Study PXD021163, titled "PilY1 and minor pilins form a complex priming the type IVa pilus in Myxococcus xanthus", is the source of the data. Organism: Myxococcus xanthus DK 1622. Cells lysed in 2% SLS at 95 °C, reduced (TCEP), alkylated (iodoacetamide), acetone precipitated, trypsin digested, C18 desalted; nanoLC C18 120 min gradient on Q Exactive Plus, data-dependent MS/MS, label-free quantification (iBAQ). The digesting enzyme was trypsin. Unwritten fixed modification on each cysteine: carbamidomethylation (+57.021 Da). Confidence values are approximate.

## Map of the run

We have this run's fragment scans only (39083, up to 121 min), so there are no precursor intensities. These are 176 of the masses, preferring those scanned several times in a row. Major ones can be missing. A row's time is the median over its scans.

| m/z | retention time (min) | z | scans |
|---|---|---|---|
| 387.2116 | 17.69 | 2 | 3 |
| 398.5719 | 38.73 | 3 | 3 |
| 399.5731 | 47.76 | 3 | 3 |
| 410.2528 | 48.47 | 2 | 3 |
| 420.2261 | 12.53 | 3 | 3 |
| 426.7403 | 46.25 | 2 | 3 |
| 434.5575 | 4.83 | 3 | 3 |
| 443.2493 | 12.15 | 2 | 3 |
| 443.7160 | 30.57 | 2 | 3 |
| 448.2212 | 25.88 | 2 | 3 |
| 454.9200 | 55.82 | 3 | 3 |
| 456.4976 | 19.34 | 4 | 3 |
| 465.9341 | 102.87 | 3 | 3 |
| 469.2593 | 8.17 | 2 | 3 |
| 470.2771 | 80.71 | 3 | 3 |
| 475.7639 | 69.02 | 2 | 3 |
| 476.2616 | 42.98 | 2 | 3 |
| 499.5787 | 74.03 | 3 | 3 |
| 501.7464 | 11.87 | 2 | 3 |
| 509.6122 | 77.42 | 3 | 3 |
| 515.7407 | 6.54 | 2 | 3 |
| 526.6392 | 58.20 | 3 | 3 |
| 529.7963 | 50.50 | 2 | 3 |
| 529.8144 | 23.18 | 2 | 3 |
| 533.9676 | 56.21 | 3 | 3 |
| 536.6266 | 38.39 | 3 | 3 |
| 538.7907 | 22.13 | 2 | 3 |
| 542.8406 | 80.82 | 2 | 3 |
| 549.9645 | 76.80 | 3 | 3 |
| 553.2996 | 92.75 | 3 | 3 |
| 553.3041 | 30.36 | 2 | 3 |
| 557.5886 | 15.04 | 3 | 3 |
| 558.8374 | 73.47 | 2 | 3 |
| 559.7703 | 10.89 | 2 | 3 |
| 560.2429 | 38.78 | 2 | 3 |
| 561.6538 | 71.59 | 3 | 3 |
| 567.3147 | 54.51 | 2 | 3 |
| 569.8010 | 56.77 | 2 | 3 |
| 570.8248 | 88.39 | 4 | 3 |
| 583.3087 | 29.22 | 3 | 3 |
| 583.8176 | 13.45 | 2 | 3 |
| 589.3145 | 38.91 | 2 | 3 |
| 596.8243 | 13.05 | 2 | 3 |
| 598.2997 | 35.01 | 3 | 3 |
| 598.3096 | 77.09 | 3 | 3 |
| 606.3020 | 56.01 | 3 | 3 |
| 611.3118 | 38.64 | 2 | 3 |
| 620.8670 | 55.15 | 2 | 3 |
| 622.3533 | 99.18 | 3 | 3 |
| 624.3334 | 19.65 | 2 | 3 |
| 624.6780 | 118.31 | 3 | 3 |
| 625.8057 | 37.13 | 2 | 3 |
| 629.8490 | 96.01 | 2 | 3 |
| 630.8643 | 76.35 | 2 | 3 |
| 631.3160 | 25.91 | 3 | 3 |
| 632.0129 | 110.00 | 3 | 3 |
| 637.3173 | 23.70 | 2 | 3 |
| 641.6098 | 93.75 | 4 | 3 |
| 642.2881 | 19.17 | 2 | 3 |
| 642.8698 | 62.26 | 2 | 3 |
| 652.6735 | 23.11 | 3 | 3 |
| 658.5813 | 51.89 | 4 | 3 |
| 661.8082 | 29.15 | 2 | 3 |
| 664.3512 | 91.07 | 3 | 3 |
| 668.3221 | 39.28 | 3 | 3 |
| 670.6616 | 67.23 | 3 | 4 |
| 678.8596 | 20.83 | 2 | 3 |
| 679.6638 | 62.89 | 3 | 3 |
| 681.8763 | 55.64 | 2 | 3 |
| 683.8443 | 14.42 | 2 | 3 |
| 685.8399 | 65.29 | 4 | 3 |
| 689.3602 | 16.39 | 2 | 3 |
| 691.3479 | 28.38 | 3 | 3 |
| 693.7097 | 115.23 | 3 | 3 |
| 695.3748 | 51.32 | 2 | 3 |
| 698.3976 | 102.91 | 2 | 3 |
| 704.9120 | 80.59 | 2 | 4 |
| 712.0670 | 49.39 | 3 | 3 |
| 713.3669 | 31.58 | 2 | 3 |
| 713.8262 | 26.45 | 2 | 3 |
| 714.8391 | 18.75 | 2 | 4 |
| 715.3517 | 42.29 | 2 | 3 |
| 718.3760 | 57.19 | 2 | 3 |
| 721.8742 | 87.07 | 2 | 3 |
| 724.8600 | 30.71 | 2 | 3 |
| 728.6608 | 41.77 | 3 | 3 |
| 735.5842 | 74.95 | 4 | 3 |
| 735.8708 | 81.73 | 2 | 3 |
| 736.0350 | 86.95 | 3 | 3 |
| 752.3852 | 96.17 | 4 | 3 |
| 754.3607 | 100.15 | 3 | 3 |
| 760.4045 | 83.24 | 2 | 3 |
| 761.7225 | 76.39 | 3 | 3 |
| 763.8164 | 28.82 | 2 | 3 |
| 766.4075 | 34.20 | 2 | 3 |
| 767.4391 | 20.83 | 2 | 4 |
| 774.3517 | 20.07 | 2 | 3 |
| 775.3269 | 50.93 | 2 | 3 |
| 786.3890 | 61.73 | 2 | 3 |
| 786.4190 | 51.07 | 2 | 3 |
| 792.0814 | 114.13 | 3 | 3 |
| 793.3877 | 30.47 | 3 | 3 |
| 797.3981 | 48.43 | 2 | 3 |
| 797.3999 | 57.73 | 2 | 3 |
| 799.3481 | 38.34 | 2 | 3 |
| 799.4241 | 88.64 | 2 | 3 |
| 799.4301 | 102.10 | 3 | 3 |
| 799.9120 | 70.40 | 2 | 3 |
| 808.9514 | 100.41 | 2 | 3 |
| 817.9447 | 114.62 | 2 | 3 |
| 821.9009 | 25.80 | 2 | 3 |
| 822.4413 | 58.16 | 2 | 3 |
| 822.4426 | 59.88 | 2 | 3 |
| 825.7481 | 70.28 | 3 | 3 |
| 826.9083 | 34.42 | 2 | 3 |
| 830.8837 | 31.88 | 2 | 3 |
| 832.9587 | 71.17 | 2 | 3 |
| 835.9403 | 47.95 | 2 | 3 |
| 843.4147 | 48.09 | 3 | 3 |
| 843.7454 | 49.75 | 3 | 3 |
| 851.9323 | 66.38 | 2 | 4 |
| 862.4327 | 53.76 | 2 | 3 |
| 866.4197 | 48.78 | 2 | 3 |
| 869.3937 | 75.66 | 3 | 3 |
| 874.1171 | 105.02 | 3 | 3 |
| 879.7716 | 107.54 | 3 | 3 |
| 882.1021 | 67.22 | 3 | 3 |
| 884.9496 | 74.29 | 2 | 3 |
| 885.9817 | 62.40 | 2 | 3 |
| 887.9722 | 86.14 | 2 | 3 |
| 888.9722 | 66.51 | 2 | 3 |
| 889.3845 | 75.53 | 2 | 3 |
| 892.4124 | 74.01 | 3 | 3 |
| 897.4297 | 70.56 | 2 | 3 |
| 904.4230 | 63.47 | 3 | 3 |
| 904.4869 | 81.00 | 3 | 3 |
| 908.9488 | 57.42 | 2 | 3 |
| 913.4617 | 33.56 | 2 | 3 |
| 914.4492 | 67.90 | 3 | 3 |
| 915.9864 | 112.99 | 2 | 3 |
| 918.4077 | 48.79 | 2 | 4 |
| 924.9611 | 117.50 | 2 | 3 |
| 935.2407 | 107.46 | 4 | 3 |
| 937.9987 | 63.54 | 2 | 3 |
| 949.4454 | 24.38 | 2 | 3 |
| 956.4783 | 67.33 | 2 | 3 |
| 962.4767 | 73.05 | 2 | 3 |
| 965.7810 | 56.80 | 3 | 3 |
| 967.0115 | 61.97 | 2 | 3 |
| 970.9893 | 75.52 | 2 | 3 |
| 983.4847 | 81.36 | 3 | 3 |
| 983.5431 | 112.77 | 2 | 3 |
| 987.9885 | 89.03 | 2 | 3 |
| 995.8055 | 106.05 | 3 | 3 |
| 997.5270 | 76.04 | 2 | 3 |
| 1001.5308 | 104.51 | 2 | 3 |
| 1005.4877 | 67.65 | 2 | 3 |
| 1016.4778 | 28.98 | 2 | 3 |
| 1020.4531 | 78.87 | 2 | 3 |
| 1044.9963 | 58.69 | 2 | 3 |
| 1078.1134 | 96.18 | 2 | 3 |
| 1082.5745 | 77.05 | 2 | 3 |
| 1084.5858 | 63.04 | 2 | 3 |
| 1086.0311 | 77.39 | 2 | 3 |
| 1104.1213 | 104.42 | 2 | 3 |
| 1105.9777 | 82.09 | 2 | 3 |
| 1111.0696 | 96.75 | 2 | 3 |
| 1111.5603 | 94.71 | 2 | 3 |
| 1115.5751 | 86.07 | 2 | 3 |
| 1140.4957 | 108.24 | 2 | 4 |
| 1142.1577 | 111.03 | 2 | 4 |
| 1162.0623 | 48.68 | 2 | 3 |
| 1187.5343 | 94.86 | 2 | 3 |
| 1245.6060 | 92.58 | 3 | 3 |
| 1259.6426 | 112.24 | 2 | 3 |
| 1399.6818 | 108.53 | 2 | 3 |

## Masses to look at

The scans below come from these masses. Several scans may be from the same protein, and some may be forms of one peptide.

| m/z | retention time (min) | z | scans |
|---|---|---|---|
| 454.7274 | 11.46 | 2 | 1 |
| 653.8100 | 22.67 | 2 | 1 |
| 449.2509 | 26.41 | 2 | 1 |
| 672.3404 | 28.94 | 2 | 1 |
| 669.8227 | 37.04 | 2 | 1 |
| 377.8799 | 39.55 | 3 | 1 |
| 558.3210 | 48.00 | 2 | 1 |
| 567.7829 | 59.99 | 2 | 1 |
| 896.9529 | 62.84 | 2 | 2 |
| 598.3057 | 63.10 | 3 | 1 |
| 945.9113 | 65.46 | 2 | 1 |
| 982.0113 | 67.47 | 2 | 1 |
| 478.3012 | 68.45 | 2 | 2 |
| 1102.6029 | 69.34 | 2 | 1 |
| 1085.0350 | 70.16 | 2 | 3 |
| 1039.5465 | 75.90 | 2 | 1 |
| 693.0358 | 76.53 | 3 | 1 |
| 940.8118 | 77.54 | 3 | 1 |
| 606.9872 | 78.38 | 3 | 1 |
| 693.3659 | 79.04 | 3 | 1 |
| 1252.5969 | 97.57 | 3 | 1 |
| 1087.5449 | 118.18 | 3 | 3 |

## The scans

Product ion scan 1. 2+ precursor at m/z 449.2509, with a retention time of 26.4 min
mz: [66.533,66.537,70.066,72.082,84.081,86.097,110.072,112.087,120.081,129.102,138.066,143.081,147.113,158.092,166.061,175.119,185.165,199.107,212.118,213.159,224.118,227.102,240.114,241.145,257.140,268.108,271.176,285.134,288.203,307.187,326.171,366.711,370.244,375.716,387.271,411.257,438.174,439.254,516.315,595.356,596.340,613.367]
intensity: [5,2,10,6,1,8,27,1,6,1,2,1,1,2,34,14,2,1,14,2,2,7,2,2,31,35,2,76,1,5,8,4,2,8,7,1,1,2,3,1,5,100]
Best match: FHPEVLR
Estimated confidence: secure
From: Probable cytosol aminopeptidase (pepA, Q1D2K4)
Peak assignments: 613.367 is y5, 285.134 is b2, 257.140 is a2, 110.072 is immonium H, 175.119 is y1, 70.066 is immonium P, 375.716 is y6^2+, 326.171 is internal-PEV, 86.097 is immonium L/I, 387.271 is y3, 227.102 is internal-PE, 120.081 is immonium F, 72.082 is immonium V, 307.187 is y5^2+, 596.340 is y5-17, 366.711 is y6-18^2+, 516.315 is y4, 185.165 is internal-VL-28, 158.092 is y1-17, 271.176 is y2-17, 370.244 is y3-17, 213.159 is internal-VL, 439.254 is internal-PEVL, 288.203 is y2, 112.087 is immonium R-17, 595.356 is y5-18, 199.107 is internal-PE-28

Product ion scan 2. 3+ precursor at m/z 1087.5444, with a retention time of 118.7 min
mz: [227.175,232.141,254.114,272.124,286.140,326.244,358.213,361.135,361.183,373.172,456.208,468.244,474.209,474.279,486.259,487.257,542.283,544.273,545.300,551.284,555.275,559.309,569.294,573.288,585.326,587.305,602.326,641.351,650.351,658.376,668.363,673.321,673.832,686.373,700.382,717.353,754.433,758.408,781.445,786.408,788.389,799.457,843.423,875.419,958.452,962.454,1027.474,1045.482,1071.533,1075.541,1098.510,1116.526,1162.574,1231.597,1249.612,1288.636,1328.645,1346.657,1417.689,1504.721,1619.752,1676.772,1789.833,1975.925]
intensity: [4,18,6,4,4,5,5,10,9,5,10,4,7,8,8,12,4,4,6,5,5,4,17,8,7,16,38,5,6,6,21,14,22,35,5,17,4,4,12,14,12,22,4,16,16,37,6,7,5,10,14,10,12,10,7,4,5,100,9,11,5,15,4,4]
Best match: TSGDLLVIPLFEGELGDSAPSSLSSADGALEGR
Estimated confidence: secure
From: Probable cytosol aminopeptidase (pepA, Q1D2K4)
Peak assignments: 1346.657 is y14, 602.326 is y6, 962.454 is y10, 686.373 is b7, 673.832 is y14^2+, 799.457 is b8, 668.363 is b7-18, 232.141 is y2, 717.353 is y7, 569.294 is b6-18, 875.419 is y9, 587.305 is b6, 1676.772 is y18, 673.321 is internal-PLFEGE, 487.257 is internal-PLFE, 788.389 is y8, 1162.574 is y12, 781.445 is b8-18, 1504.721 is y16, 456.208 is b5-18, 361.135 is b4, 1075.541 is y11, 1231.597 is y25^2+, 361.183 is y3, 1417.689 is y15, 1249.612 is y13, 254.114 is internal-PSS-18, 658.376 is a7, 545.300 is y5, 1619.752 is y17, 1328.645 is y14-18, 373.172 is internal-SGDL, 326.244 is internal-LLV, 358.213 is internal-PLF, 559.309 is a6, 272.124 is internal-PSS, 286.140 is internal-GDL, 1975.925 is y21, 227.175 is internal-LL

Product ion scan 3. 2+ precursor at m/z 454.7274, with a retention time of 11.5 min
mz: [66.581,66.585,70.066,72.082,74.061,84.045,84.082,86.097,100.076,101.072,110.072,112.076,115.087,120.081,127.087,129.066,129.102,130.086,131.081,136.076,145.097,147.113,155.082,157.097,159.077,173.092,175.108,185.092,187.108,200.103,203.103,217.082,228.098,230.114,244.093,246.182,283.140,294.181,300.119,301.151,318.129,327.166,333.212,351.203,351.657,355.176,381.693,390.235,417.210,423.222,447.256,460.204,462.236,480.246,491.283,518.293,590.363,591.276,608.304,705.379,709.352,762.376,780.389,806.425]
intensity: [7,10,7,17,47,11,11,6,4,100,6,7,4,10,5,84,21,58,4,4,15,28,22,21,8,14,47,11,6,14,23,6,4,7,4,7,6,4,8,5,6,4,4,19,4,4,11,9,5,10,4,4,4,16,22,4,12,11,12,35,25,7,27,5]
Best match: GAATQEGFK
Estimated confidence: secure
From: Probable cytosol aminopeptidase (pepA, Q1D2K4)
Peak assignments: 101.072 is a2, 129.066 is b2, 130.086 is y1-17, 74.061 is immonium T, 147.113 is y1, 780.389 is y7, 709.352 is y6, 155.082 is internal-AT-18, 129.102 is y1-18, 351.203 is y3, 480.246 is y4, 145.097 is internal-AT-28, 173.092 is internal-AT, 200.103 is b3, 608.304 is y5, 381.693 is y7-18^2+, 591.276 is y5-17, 84.082 is immonium K-17, 84.045 is immonium E-18, 120.081 is immonium F, 762.376 is y7-18, 230.114 is internal-TQ, 283.140 is b4-18, 301.151 is b4, 417.210 is y8-18^2+, 294.181 is y2, 462.236 is y4-18, 355.176 is y6^2+
Likely co-fragmented peptide: TTDVTGSVK [z=2] - 203.103 is b2, 246.182 is y2, 318.129 is b3, 333.212 is y3, 390.235 is y4, 491.283 is y5, 705.379 is y7, 806.425 is y8

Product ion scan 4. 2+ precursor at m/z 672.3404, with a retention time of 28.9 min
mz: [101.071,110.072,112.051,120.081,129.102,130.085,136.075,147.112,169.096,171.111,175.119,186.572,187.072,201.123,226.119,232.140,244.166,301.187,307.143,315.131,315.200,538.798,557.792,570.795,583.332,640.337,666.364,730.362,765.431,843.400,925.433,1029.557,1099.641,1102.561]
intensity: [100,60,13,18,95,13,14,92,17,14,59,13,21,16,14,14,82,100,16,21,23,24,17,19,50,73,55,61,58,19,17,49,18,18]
Best match: ADQSLVM[Oxidation]HTLGR
Estimated confidence: secure
From: Probable cytosol aminopeptidase (pepA, Q1D2K4)
Peak assignments: 101.071 is immonium Q, 730.362 is y6, 110.072 is immonium H, 175.119 is y1, 583.332 is y5, 1029.557 is y9, 187.072 is b2, 315.131 is b3, 570.795 is y10-17^2+, 232.140 is y2

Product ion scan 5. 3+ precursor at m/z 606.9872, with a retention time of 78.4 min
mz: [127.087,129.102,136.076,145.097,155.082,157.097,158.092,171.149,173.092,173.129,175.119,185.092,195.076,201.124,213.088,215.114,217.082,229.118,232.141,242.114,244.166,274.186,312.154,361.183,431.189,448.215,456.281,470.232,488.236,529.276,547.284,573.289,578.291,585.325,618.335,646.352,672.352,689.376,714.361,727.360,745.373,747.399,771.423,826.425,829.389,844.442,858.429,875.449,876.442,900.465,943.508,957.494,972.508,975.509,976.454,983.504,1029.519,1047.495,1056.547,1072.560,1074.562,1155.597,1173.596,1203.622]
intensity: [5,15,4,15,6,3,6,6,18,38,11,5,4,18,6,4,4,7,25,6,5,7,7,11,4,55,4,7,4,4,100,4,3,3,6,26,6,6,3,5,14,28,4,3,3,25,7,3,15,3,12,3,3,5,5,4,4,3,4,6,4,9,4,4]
Best match: ATSDLKEVVETVVSEGR
Estimated confidence: secure
From: Uncharacterized protein (MXAN_0454, Q1DF49)
Peak assignments: 547.284 is y5, 448.215 is y4, 747.399 is y7, 646.352 is y6, 232.141 is y2, 844.442 is b8, 173.092 is b2, 876.442 is y8, 145.097 is a2, 745.373 is b7, 943.508 is b9, 175.119 is y1, 361.183 is y3, 1155.597 is b11-18, 858.429 is y8-18, 229.118 is internal-DL, 242.114 is b3-18, 155.082 is b2-18, 1072.560 is b10, 158.092 is y1-17, 975.509 is y9, 727.360 is b7-18, 217.082 is internal-SE, 1173.596 is b11, 1203.622 is y11, 488.236 is b5, 431.189 is y4-17, 529.276 is y5-18, 456.281 is internal-KEVV, 215.114 is y2-17, 957.494 is y9-18, 826.425 is b8-18
Likely co-fragmented peptide: SLTDINEAFDLMHEGK [z=3] - 201.124 is b2, 470.232 is y4, 714.361 is y6, 829.389 is y7, 976.454 is y8, 1047.495 is y9

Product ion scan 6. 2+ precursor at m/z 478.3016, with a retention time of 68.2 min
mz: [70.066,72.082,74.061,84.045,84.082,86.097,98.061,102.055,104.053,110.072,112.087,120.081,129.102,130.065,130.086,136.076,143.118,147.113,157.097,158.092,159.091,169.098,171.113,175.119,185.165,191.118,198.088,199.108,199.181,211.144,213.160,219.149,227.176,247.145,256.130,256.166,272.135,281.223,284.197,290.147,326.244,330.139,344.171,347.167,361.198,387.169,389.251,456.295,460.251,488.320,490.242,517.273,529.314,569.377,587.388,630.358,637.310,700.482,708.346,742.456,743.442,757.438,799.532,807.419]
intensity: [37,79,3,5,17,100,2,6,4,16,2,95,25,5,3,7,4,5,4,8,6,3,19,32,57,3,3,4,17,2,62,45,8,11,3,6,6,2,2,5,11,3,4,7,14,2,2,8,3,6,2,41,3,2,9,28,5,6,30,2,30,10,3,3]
Best match: VLLLGLGDR
Estimated confidence: secure
From: Probable cytosol aminopeptidase (pepA, Q1D2K4) (or a close relative)
Peak assignments: 86.097 is immonium L/I, 72.082 is immonium V, 213.160 is b2, 185.165 is a2, 517.273 is y5, 175.119 is y1, 743.442 is y7, 630.358 is y6, 171.113 is internal-LG, 199.181 is internal-LL-28, 326.244 is b3, 227.176 is internal-LL, 158.092 is y1-17, 347.167 is y3, 272.135 is y2-18, 290.147 is y2, 143.118 is internal-LG-28, 460.251 is y4, 330.139 is y3-17, 284.197 is internal-LLG, 112.087 is immonium R-17
Likely co-fragmented peptide: FVAFEWR [z=2] - 247.145 is b2, 361.198 is y2, 490.242 is y3, 637.310 is y4, 708.346 is y5, 807.419 is y6

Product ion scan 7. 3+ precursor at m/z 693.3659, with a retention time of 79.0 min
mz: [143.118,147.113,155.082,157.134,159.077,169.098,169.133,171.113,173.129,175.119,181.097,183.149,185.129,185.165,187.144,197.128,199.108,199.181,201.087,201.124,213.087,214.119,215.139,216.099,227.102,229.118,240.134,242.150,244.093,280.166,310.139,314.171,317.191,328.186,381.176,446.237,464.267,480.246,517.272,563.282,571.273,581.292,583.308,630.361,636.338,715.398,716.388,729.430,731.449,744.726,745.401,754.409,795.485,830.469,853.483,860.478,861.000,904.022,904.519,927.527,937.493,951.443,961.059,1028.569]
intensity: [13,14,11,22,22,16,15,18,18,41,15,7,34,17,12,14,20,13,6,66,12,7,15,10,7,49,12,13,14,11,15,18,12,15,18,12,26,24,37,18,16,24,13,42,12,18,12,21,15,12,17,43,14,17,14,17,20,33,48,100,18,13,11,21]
Best match: DLVNEPPN[Deamidated]AVTPTVLAEAAR
Estimated confidence: probable
From: Probable cytosol aminopeptidase (pepA, Q1D2K4)
Peak assignments: 927.527 is y9, 201.124 is a2, 229.118 is b2, 754.409 is y15^2+, 630.361 is y6, 175.119 is y1, 517.272 is y5, 185.129 is internal-LA, 464.267 is y9^2+, 581.292 is internal-PPN[Deamidated]AVT, 480.246 is internal-PPN[Deamidated]AV, 157.134 is internal-LA-28, 729.430 is y7, 1028.569 is y10, 199.108 is internal-TP, 171.113 is internal-AV, 381.176 is internal-PPN[Deamidated]A, 314.171 is internal-LAE, 745.401 is y15-18^2+, 830.469 is y8, 571.273 is b5, 310.139 is internal-PPN[Deamidated], 181.097 is internal-TP-18, 328.186 is b3, 244.093 is internal-NE, 951.443 is b9, 143.118 is internal-AV-28, 446.237 is y4, 213.087 is internal-PN[Deamidated], 317.191 is y3, 216.099 is internal-NE-28, 227.102 is internal-EP, 214.119 is internal-VN, 201.087 is internal-AE

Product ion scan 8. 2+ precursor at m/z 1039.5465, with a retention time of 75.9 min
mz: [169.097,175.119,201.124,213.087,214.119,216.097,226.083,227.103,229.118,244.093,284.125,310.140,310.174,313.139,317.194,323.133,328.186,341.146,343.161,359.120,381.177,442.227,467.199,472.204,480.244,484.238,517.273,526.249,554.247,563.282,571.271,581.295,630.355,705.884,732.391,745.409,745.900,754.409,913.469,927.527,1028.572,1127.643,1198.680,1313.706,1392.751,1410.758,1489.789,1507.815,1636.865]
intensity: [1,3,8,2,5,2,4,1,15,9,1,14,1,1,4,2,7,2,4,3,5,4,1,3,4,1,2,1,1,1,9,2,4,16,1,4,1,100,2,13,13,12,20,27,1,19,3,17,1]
Same neutral mass as scan 7, at another charge, but 3 min earlier. The peaks in common include scan 7's b5, y1, y3, y5, y6, y9, y10 and y15^2+.
Best match: DLVNEPPN[Deamidated]AVTPTVLAEAAR
Estimated confidence: secure
From: Probable cytosol aminopeptidase (pepA, Q1D2K4)
Peak assignments: 754.409 is y15^2+, 1313.706 is y13, 1198.680 is y12, 1410.758 is y14, 1507.815 is y15, 705.884 is y14^2+, 229.118 is b2, 310.140 is internal-PPN[Deamidated], 1028.572 is y10, 927.527 is y9, 1127.643 is y11, 244.093 is internal-NE, 571.271 is b5, 201.124 is a2, 328.186 is b3, 381.177 is internal-PPN[Deamidated]A, 214.119 is internal-VN, 343.161 is internal-VNE, 226.083 is internal-NE-18, 480.244 is internal-PPN[Deamidated]AV, 745.409 is y15-18^2+, 442.227 is b4, 630.355 is y6, 317.194 is y3, 1489.789 is y15-18, 175.119 is y1, 341.146 is internal-NEP, 581.295 is internal-PPN[Deamidated]AVT, 216.097 is internal-NE-28, 517.273 is y5, 323.133 is internal-NEP-18, 213.087 is internal-PN[Deamidated], 554.247 is b5-17, 1636.865 is y16, 310.174 is b3-18, 284.125 is internal-PN[Deamidated]A, 1392.751 is y14-18, 745.900 is y15-17^2+, 227.103 is internal-EP, 484.238 is internal-PN[Deamidated]AVT

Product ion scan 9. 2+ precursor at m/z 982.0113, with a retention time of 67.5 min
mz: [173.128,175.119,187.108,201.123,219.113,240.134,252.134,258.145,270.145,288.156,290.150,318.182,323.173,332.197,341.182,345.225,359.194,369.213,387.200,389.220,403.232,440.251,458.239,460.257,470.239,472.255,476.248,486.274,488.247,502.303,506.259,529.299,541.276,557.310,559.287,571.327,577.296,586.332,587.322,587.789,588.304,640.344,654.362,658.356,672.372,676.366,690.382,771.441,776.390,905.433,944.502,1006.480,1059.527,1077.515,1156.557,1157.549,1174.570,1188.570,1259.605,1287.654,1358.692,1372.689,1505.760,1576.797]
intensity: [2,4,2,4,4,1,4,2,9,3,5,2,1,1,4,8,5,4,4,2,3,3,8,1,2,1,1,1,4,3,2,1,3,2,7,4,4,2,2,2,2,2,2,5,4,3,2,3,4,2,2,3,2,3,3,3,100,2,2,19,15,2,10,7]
Best match: VTSVAFALPATESTQDAVR
Estimated confidence: secure
From: Probable cytosol aminopeptidase (pepA, Q1D2K4)
Peak assignments: 1174.570 is y11, 1287.654 is y12, 1358.692 is y13, 1505.760 is y14, 270.145 is b3-18, 345.225 is y3, 1576.797 is y15, 658.356 is b7-18, 290.150 is internal-AFA, 359.194 is internal-TSVA, 776.390 is y7, 369.213 is b4-18, 201.123 is b2, 175.119 is y1, 219.113 is internal-AF, 288.156 is b3, 1006.480 is y9, 1077.515 is y10, 676.366 is b7, 403.232 is internal-AFAL, 440.251 is b5-18, 1157.549 is y11-17, 1156.557 is y11-18, 771.441 is b8-18, 587.322 is b6-18, 905.433 is y8, 389.220 is internal-VAFA, 258.145 is internal-SVA, 587.789 is y11^2+, 588.304 is y5, 318.182 is internal-VAF, 187.108 is internal-SV, 173.128 is a2, 240.134 is internal-SVA-18, 332.197 is internal-FAL
Likely co-fragmented peptide: TVQTYLAEDGMGLPTNVR [z=2] - 586.332 is y5, 944.502 is y9, 1059.527 is y10, 1188.570 is y11, 1259.605 is y12, 1372.689 is y13

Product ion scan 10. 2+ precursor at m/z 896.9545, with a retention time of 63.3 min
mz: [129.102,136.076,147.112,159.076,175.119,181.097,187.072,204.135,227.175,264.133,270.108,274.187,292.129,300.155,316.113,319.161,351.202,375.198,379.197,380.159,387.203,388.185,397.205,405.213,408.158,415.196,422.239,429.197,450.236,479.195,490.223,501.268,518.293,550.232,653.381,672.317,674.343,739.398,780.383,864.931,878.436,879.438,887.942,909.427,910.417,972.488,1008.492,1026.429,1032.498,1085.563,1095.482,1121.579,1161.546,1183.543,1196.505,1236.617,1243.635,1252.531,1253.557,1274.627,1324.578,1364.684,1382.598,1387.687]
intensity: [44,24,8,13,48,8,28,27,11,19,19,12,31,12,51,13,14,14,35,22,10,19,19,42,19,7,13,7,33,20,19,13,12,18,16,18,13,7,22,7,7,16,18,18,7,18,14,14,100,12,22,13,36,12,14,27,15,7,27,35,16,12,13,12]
Best match: DAELKDLVEGFKEDGK
Estimated confidence: secure
From: Uncharacterized protein (MXAN_0454, Q1DF49)
Peak assignments: 316.113 is b3, 129.102 is y1-18, 405.213 is internal-FKE, 187.072 is b2, 1236.617 is y11, 204.135 is y2, 780.383 is y7, 672.317 is b6, 909.427 is y8, 887.942 is parent-18^2+, 1008.492 is y9, 674.343 is y12-17^2+, 159.076 is a2, 319.161 is y3, 1121.579 is y10, 1364.684 is y12, 387.203 is internal-FKE-18, 147.112 is y1, 739.398 is y13^2+, 429.197 is b4

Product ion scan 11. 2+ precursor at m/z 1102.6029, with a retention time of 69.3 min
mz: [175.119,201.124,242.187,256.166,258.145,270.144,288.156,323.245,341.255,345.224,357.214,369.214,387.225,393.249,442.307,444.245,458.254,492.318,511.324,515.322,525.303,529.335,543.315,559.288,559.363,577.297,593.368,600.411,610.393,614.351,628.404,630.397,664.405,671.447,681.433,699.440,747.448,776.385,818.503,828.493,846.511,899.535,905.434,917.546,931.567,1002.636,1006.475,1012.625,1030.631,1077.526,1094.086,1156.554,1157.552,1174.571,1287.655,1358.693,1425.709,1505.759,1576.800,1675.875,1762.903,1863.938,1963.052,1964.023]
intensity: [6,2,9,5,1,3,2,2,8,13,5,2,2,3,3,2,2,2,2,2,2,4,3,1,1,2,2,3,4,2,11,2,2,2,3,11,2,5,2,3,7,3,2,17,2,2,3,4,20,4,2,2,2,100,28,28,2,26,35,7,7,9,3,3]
Compared with scan 9, this peptide measures about 241.18 Da heavier. The peaks in common include scan 9's y8, y9, y10, y11, y12, y13, y14 and y15. Shifted by that mass: scan 9's b2 to 442.307 (b4 here), b3 to 529.335 (b5 here), b7 to 917.546 (b9 here).
Best match: LKVTSVAFALPATESTQDAVR
Estimated confidence: secure
From: Probable cytosol aminopeptidase (pepA, Q1D2K4)
Peak assignments: 1174.571 is y11, 1576.800 is y15, 1358.693 is y13, 1287.655 is y12, 1505.759 is y14, 1030.631 is b10, 917.546 is b9, 345.224 is y3, 628.404 is b6, 699.440 is b7, 242.187 is b2, 1863.938 is y18, 341.255 is b3, 846.511 is b8, 1762.903 is y17, 1675.875 is y16, 175.119 is y1, 776.385 is y7, 529.335 is b5, 1012.625 is b10-18, 610.393 is b6-18, 1077.526 is y10, 600.411 is a6, 899.535 is b9-18, 442.307 is b4, 1006.475 is y9, 270.144 is internal-PAT, 681.433 is b7-18, 828.493 is b8-18, 323.245 is b3-18, 1002.636 is a10, 288.156 is internal-VTS, 1157.552 is y11-17, 1156.554 is y11-18, 201.124 is internal-VT, 671.447 is a7, 511.324 is b5-18, 905.434 is y8, 387.225 is internal-VTSV, 1094.086 is parent-17^2+, 258.145 is internal-SVA

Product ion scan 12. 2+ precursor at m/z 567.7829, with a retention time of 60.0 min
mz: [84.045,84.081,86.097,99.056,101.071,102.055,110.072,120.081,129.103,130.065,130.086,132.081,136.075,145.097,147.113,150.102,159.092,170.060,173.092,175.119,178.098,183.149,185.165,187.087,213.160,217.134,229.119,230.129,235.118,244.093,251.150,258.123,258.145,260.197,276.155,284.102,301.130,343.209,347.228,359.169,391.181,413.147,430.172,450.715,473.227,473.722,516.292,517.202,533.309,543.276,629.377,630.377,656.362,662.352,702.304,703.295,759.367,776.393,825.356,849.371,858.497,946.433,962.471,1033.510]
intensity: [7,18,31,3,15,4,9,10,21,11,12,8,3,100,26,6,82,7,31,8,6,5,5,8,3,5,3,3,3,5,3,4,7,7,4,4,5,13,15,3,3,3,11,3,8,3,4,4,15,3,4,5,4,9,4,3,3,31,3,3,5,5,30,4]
Best match: TAWNEWSLK
Estimated confidence: secure
From: Uncharacterized protein (MXAN_0454, Q1DF49)
Peak assignments: 145.097 is a2, 159.092 is immonium W, 173.092 is b2, 776.393 is y6, 86.097 is immonium L/I, 962.471 is y7, 147.113 is y1, 129.103 is y1-18, 84.081 is immonium K-17, 533.309 is y4, 347.228 is y3, 130.086 is y1-17, 430.172 is internal-WNE, 662.352 is y5, 473.227 is y7-17^2+, 84.045 is immonium E-18, 260.197 is y2, 301.130 is internal-WN, 244.093 is internal-NE, 102.055 is immonium E, 517.202 is internal-NEWS, 1033.510 is y8, 258.123 is internal-AW, 230.129 is internal-AW-28, 759.367 is y6-17, 359.169 is b3

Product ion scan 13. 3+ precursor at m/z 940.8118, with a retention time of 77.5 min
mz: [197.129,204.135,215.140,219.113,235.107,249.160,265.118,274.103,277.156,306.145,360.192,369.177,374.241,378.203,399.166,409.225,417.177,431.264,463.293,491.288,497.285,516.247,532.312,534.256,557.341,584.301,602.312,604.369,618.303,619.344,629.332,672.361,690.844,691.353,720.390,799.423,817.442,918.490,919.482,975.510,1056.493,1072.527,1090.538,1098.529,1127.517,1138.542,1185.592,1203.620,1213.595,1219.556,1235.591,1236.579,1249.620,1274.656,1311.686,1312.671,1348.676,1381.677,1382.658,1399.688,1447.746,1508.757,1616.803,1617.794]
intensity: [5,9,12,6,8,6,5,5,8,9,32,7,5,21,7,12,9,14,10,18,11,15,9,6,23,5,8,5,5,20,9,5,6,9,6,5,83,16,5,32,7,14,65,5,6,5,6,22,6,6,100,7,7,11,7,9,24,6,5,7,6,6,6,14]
Best match: unknown

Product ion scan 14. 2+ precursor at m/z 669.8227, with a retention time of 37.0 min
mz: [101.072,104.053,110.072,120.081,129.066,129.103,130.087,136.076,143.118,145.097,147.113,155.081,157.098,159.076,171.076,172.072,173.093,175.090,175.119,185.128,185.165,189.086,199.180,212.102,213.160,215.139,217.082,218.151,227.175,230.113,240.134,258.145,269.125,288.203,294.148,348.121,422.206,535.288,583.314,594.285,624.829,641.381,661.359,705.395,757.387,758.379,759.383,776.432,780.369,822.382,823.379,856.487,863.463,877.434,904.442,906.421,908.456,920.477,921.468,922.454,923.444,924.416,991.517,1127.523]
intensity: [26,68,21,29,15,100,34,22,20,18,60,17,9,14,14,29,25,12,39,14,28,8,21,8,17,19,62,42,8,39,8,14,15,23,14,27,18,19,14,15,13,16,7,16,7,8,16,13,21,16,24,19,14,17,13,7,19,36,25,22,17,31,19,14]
Best match: TDMAGSAAVLGAM[Oxidation]K
Estimated confidence: secure
From: Probable cytosol aminopeptidase (pepA, Q1D2K4)
Peak assignments: 129.103 is y1-18, 104.053 is immonium M, 217.082 is b2, 147.113 is y1, 230.113 is internal-SAA, 920.477 is y10, 130.087 is y1-17, 348.121 is b3, 856.487 is y10-64, 991.517 is y11, 535.288 is y5, 422.206 is y4, 705.395 is y7, 294.148 is y2, 863.463 is y9, 776.432 is y8, 189.086 is a2, 212.102 is internal-SAA-18

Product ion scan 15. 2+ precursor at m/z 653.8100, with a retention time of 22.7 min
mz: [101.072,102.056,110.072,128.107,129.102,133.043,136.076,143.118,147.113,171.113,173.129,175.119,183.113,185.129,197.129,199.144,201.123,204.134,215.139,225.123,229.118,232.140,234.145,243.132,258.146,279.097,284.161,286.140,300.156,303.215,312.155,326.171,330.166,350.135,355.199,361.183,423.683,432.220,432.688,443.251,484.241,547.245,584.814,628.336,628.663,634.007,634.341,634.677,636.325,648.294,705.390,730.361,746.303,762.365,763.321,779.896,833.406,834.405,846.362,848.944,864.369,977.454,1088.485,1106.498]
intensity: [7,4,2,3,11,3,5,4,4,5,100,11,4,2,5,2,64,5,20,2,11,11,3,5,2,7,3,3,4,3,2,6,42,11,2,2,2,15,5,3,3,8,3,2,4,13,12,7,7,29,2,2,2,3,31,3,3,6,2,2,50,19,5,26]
Best match: TVEITN[Deamidated]TDAEGR
Estimated confidence: secure
From: Probable cytosol aminopeptidase (pepA, Q1D2K4)
Peak assignments: 173.129 is a2, 201.123 is b2, 864.369 is y8, 330.166 is b3, 763.321 is y7, 648.294 is y6, 1106.498 is y10, 215.139 is internal-IT, 977.454 is y9, 432.220 is y4, 232.140 is y2, 175.119 is y1, 229.118 is internal-VE, 547.245 is y5, 432.688 is y8^2+, 1088.485 is y10-18, 243.132 is internal-EI, 197.129 is internal-IT-18, 102.056 is immonium E, 183.113 is b2-18, 443.251 is b4, 312.155 is b3-18, 846.362 is y8-18, 225.123 is internal-EI-18, 423.683 is y8-18^2+, 361.183 is y3

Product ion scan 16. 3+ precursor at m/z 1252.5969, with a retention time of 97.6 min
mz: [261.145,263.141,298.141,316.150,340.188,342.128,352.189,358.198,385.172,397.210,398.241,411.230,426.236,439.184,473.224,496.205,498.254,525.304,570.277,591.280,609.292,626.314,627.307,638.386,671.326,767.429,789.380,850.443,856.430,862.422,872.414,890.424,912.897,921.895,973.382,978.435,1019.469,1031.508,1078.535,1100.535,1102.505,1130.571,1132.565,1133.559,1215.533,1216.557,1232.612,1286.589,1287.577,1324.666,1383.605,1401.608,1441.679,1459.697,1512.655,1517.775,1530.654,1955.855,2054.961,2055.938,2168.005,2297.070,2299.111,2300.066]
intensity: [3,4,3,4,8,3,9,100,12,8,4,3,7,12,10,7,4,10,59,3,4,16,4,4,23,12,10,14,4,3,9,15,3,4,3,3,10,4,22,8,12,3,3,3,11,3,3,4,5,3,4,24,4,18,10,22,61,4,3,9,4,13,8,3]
Best match: ESVLEVGRDDDADEPGTGLVLEPTGELQYTPDPEL
Estimated confidence: probable
From: Uncharacterized protein (MXAN_0454, Q1DF49)
Peak assignments: 358.198 is y3, 1530.654 is b14, 570.277 is y5, 1401.608 is b13, 671.326 is y6, 1459.697 is y13, 626.314 is internal-PTGELQ, 2297.070 is b22, 439.184 is internal-PDPE, 385.172 is internal-EPGT, 1215.533 is b11, 473.224 is y4, 1512.655 is b14-18, 525.304 is internal-PGTGLV, 1019.469 is b20-17^2+, 340.188 is y3-18, 1100.535 is b10, 426.236 is internal-PGTGL, 1286.589 is b12, 316.150 is b3, 921.895 is b18^2+, 498.254 is internal-PTGEL, 1955.855 is b19, 1441.679 is y13-18, 1383.605 is b13-18, 2168.005 is b21, 261.145 is y2, 2054.961 is b20, 342.128 is internal-DEP, 912.897 is b18-18^2+, 978.435 is b19^2+, 298.141 is b3-18, 411.230 is b4-18

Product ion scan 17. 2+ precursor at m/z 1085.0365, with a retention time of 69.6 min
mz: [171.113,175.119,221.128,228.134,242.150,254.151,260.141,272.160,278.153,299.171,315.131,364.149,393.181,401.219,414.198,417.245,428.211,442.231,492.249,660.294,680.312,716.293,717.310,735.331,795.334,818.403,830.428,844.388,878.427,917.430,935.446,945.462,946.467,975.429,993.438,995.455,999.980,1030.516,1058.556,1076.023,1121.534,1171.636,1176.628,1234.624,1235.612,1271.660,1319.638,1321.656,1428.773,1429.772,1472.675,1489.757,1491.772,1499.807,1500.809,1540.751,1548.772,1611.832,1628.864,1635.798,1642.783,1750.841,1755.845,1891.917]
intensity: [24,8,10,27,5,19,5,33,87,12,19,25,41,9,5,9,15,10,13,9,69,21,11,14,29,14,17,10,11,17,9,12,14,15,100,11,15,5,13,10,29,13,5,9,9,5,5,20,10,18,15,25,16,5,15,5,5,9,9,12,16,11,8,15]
Best match: AVTFDSGGLSLKPTDGMVDMK
Estimated confidence: secure
From: Probable cytosol aminopeptidase (pepA, Q1D2K4)
Peak assignments: 993.438 is y9, 278.153 is y2, 680.312 is y6, 393.181 is y3, 272.160 is b3, 795.334 is y7, 1121.534 is y10, 228.134 is internal-GGL, 1489.757 is b15, 364.149 is internal-TFD, 171.113 is b2, 1321.656 is y12, 254.151 is b3-18, 917.430 is b10-18, 1491.772 is y14, 999.980 is y19^2+, 1891.917 is b19, 975.429 is y9-18, 818.403 is y16^2+, 946.467 is b19^2+, 735.331 is b8, 492.249 is y4, 1635.798 is y16, 717.310 is b8-18, 1750.841 is y17, 442.231 is internal-KPTD, 1076.023 is parent-18^2+, 401.219 is b4-18, 660.294 is b7-18, 1234.624 is y11, 935.446 is b10, 260.141 is y2-18, 1176.628 is b12, 1548.772 is y15, 1030.516 is b11-18

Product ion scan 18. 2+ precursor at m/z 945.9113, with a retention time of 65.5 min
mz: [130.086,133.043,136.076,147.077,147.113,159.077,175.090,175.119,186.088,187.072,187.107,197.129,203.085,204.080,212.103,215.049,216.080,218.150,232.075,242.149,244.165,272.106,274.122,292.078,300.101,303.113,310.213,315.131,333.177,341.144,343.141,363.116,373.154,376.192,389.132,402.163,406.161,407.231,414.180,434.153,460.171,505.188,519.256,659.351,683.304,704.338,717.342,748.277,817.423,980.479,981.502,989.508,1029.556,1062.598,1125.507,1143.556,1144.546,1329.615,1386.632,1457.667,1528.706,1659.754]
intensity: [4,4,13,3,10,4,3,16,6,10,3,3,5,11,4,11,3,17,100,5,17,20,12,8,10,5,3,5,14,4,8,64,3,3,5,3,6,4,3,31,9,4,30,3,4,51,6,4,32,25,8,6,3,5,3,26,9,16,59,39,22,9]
Best match: ACMAAGGEYYLGQWDAK
Estimated confidence: secure
From: Uncharacterized protein (MXAN_0454, Q1DF49)
Peak assignments: 232.075 is b2, 363.116 is b3, 1386.632 is y12, 704.338 is y6, 1457.667 is y13, 817.423 is y7, 434.153 is b4, 519.256 is y4, 1143.556 is y9, 980.479 is y8, 1528.706 is y14, 218.150 is y2, 1329.615 is y11, 333.177 is y3, 136.076 is immonium Y, 274.122 is internal-MAA, 204.080 is a2, 147.113 is y1, 187.072 is internal-GE, 1659.754 is y15, 292.078 is internal-CM, 186.088 is internal-GQ, 406.161 is a4, 203.085 is internal-MA, 315.131 is internal-AGGE, 505.188 is b5, 130.086 is y1-17, 748.277 is b8, 159.077 is internal-GE-28, 133.043 is immonium C(cam), 175.090 is internal-MA-28

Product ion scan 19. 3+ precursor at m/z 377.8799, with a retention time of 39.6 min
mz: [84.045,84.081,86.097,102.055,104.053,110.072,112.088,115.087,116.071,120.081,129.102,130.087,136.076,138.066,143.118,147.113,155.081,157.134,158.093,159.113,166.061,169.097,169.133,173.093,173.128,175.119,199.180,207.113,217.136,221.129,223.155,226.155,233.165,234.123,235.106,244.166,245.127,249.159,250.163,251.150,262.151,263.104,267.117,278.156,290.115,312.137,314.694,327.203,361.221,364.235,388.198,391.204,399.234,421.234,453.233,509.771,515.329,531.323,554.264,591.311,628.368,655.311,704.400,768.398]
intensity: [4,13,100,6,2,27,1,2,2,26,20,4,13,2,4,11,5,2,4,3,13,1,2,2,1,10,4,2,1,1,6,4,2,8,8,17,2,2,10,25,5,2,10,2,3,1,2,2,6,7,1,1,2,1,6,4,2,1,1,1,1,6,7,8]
Best match: LIHLTYM[Oxidation]PK
Estimated confidence: secure
From: Probable cytosol aminopeptidase (pepA, Q1D2K4)
Peak assignments: 86.097 is immonium L/I, 110.072 is immonium H, 251.150 is internal-IH, 129.102 is y1-18, 244.166 is y2, 136.076 is immonium Y, 84.081 is immonium K-17, 147.113 is y1, 768.398 is y6, 704.400 is y6-64, 364.235 is b3, 453.233 is y7^2+, 655.311 is y5, 223.155 is internal-IH-28, 199.180 is a2, 130.087 is y1-17, 226.155 is y2-18, 509.771 is y8^2+, 104.053 is immonium M, 327.203 is y3-64, 554.264 is y4, 591.311 is y5-64, 391.204 is y3, 421.234 is y7-64^2+

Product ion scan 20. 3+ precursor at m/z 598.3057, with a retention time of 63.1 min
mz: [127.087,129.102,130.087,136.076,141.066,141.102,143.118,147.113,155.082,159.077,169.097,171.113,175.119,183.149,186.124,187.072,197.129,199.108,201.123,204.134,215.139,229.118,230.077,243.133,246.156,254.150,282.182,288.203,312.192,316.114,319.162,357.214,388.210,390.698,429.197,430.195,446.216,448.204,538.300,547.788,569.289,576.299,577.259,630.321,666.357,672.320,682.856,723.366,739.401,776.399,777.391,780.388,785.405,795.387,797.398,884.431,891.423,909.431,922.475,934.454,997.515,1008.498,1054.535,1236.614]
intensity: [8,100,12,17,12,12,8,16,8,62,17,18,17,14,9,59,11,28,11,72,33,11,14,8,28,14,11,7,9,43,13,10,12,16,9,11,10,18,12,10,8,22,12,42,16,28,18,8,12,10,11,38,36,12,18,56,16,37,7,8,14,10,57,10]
Same neutral mass as scan 10, at another charge and at about the same time. Shared peaks include that scan's y1, y2, y3, y7, y8, y9, y11 and y13^2+.
Best match: DAELKDLVEGFKEDGK
Estimated confidence: secure
From: Uncharacterized protein (MXAN_0454, Q1DF49)
Peak assignments: 129.102 is y1-18, 204.134 is y2, 159.077 is a2, 187.072 is b2, 316.114 is b3, 780.388 is y7, 909.431 is y8, 785.405 is b7, 215.139 is internal-EL-28, 672.320 is b6, 576.299 is y5, 448.204 is y4, 682.856 is y12^2+, 891.423 is y8-18, 390.698 is y7^2+, 147.113 is y1, 319.162 is y3, 739.401 is y13^2+, 795.387 is b14^2+, 130.087 is y1-17, 430.195 is y4-18, 229.118 is internal-DL, 201.123 is internal-DL-28, 1236.614 is y11, 446.216 is y8-18^2+, 1008.498 is y9, 357.214 is internal-LKD, 186.124 is y2-18, 429.197 is b4, 243.133 is internal-EL, 723.366 is y6

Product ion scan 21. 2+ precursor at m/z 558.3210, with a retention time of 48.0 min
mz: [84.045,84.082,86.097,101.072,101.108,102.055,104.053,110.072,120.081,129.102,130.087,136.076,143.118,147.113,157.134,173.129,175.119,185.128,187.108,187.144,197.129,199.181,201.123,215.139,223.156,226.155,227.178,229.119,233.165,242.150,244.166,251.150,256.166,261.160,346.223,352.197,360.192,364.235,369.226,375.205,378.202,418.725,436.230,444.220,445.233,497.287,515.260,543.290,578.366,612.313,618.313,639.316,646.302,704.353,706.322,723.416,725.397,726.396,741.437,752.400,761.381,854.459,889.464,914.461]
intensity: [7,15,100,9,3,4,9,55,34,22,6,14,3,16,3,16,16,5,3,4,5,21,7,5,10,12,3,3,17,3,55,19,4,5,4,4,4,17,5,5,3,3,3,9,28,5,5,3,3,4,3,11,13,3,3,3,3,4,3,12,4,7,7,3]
Against scan 19, this peptide measures about 15.99 Da lighter. The peaks in common include scan 19's b3, y1 and y2. Moved by the same mass, divided by the ion's charge: that scan's y3 to 375.205, y5 to 639.316, y6 to 752.400, y7^2+ to 445.233.
Best match: LIHLTYMPK
Estimated confidence: secure
From: Probable cytosol aminopeptidase (pepA, Q1D2K4)
Peak assignments: 86.097 is immonium L/I, 110.072 is immonium H, 244.166 is y2, 445.233 is y7^2+, 129.102 is y1-18, 199.181 is a2, 251.150 is internal-IH, 364.235 is b3, 147.113 is y1, 84.082 is immonium K-17, 136.076 is immonium Y, 752.400 is y6, 226.155 is y2-18, 639.316 is y5, 223.156 is internal-IH-28, 104.053 is immonium M, 889.464 is y7, 854.459 is b7-18, 130.087 is y1-17, 375.205 is y3, 515.260 is internal-HLTY, 215.139 is internal-LT, 197.129 is internal-LT-18, 352.197 is internal-HLT, 360.192 is internal-LTY-18, 346.223 is b3-18, 187.144 is internal-LT-28, 101.108 is immonium K, 723.416 is b6-18, 741.437 is b6, 227.178 is b2, 436.230 is y7-18^2+, 378.202 is internal-LTY, 578.366 is b5
Likely co-fragmented peptide: FLQLDQPPR [z=2] - 175.119 is y1, 261.160 is b2, 369.226 is y3, 497.287 is y4, 612.313 is y5, 725.397 is y6

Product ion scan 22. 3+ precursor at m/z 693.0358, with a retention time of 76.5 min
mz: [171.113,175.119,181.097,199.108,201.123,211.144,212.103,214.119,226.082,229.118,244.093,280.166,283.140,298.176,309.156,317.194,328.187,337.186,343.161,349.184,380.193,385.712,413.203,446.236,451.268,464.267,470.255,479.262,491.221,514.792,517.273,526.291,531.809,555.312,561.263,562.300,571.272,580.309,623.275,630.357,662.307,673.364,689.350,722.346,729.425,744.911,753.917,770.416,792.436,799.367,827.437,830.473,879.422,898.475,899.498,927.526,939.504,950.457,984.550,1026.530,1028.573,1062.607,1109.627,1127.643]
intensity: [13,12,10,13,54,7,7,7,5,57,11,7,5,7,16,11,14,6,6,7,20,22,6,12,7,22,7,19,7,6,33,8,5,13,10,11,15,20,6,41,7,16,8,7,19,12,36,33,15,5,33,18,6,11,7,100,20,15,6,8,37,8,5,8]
Relative to scan 7, this peptide measures about 0.99 Da lighter. The peaks in common include scan 7's y4, y5, y6, y7, y8, y9, y9^2+ and y10. Moved by the same mass, divided by the ion's charge: scan 7's b9 to 950.457, y15^2+ to 753.917.
Best match: DLVNEPPNAVTPTVLAEAAR
Estimated confidence: secure
From: Probable cytosol aminopeptidase (pepA, Q1D2K4)
Peak assignments: 927.526 is y9, 229.118 is b2, 201.123 is a2, 630.357 is y6, 1028.573 is y10, 753.917 is y15^2+, 517.273 is y5, 464.267 is y9^2+, 580.309 is internal-PPNAVT, 380.193 is internal-PPNA, 729.425 is y7, 479.262 is internal-PPNAV, 830.473 is y8, 309.156 is internal-PPN, 571.272 is b5, 950.457 is b9, 328.187 is b3, 199.108 is internal-TP, 171.113 is internal-AV, 175.119 is y1, 744.911 is y15-18^2+, 446.236 is y4, 317.194 is y3, 244.093 is internal-NE, 181.097 is internal-TP-18, 1127.643 is y11, 280.166 is internal-VTP-18, 298.176 is internal-VTP, 212.103 is internal-PN, 214.119 is internal-VN, 343.161 is internal-VNE, 879.422 is b8, 514.792 is y10^2+, 283.140 is internal-PNA, 226.082 is internal-NE-18, 1109.627 is y11-18

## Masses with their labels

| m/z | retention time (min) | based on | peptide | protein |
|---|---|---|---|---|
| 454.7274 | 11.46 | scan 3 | GAATQEGFK | pepA |
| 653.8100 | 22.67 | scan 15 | TVEITN[Deamidated]TDAEGR | pepA |
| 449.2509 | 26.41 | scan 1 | FHPEVLR | pepA |
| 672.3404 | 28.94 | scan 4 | ADQSLVM[Oxidation]HTLGR | pepA |
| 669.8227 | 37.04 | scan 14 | TDMAGSAAVLGAM[Oxidation]K | pepA |
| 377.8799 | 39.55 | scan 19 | LIHLTYM[Oxidation]PK | pepA |
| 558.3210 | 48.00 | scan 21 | LIHLTYMPK | pepA |
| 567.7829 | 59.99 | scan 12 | TAWNEWSLK | Uncharacterized protein (Q1DF49) |
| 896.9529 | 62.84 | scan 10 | DAELKDLVEGFKEDGK | Uncharacterized protein (Q1DF49) |
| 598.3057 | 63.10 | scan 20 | DAELKDLVEGFKEDGK | Uncharacterized protein (Q1DF49) |
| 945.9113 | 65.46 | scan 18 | ACMAAGGEYYLGQWDAK | Uncharacterized protein (Q1DF49) |
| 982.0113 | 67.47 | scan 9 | VTSVAFALPATESTQDAVR | pepA |
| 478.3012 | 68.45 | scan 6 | VLLLGLGDR | pepA (or a close relative) |
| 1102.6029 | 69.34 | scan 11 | LKVTSVAFALPATESTQDAVR | pepA |
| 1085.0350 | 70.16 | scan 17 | AVTFDSGGLSLKPTDGMVDMK | pepA |
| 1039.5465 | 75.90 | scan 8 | DLVNEPPN[Deamidated]AVTPTVLAEAAR | pepA |
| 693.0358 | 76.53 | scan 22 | DLVNEPPNAVTPTVLAEAAR | pepA |
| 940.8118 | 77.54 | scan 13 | not assigned | - |
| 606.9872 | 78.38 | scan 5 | ATSDLKEVVETVVSEGR | Uncharacterized protein (Q1DF49) |
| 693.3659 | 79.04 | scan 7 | DLVNEPPN[Deamidated]AVTPTVLAEAAR | pepA |
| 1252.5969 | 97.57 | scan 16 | ESVLEVGRDDDADEPGTGLVLEPTGELQYTPDPEL | Uncharacterized protein (Q1DF49) |
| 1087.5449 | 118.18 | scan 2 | TSGDLLVIPLFEGELGDSAPSSLSSADGALEGR | pepA |

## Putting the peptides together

- Scans 1, 2, 3, 4, 6, 7, 8, 9, 11, 14, 15, 17, 19, 21 and 22: 12 peptides of Probable cytosol aminopeptidase (pepA, Q1D2K4). These scans cover residues 13-45, 48-56, 59-70, 76-84, 87-93, 106-126, 192-211, 250-258, 274-308 and 348-359 of its 531 residues. 1 of the peptides could also come from a close relative.
- Scans 5, 10, 12, 16, 18 and 20: 5 peptides of Uncharacterized protein (MXAN_0454, Q1DF49). These scans cover residues 4-12, 74-89 and 96-164 of its 164 residues.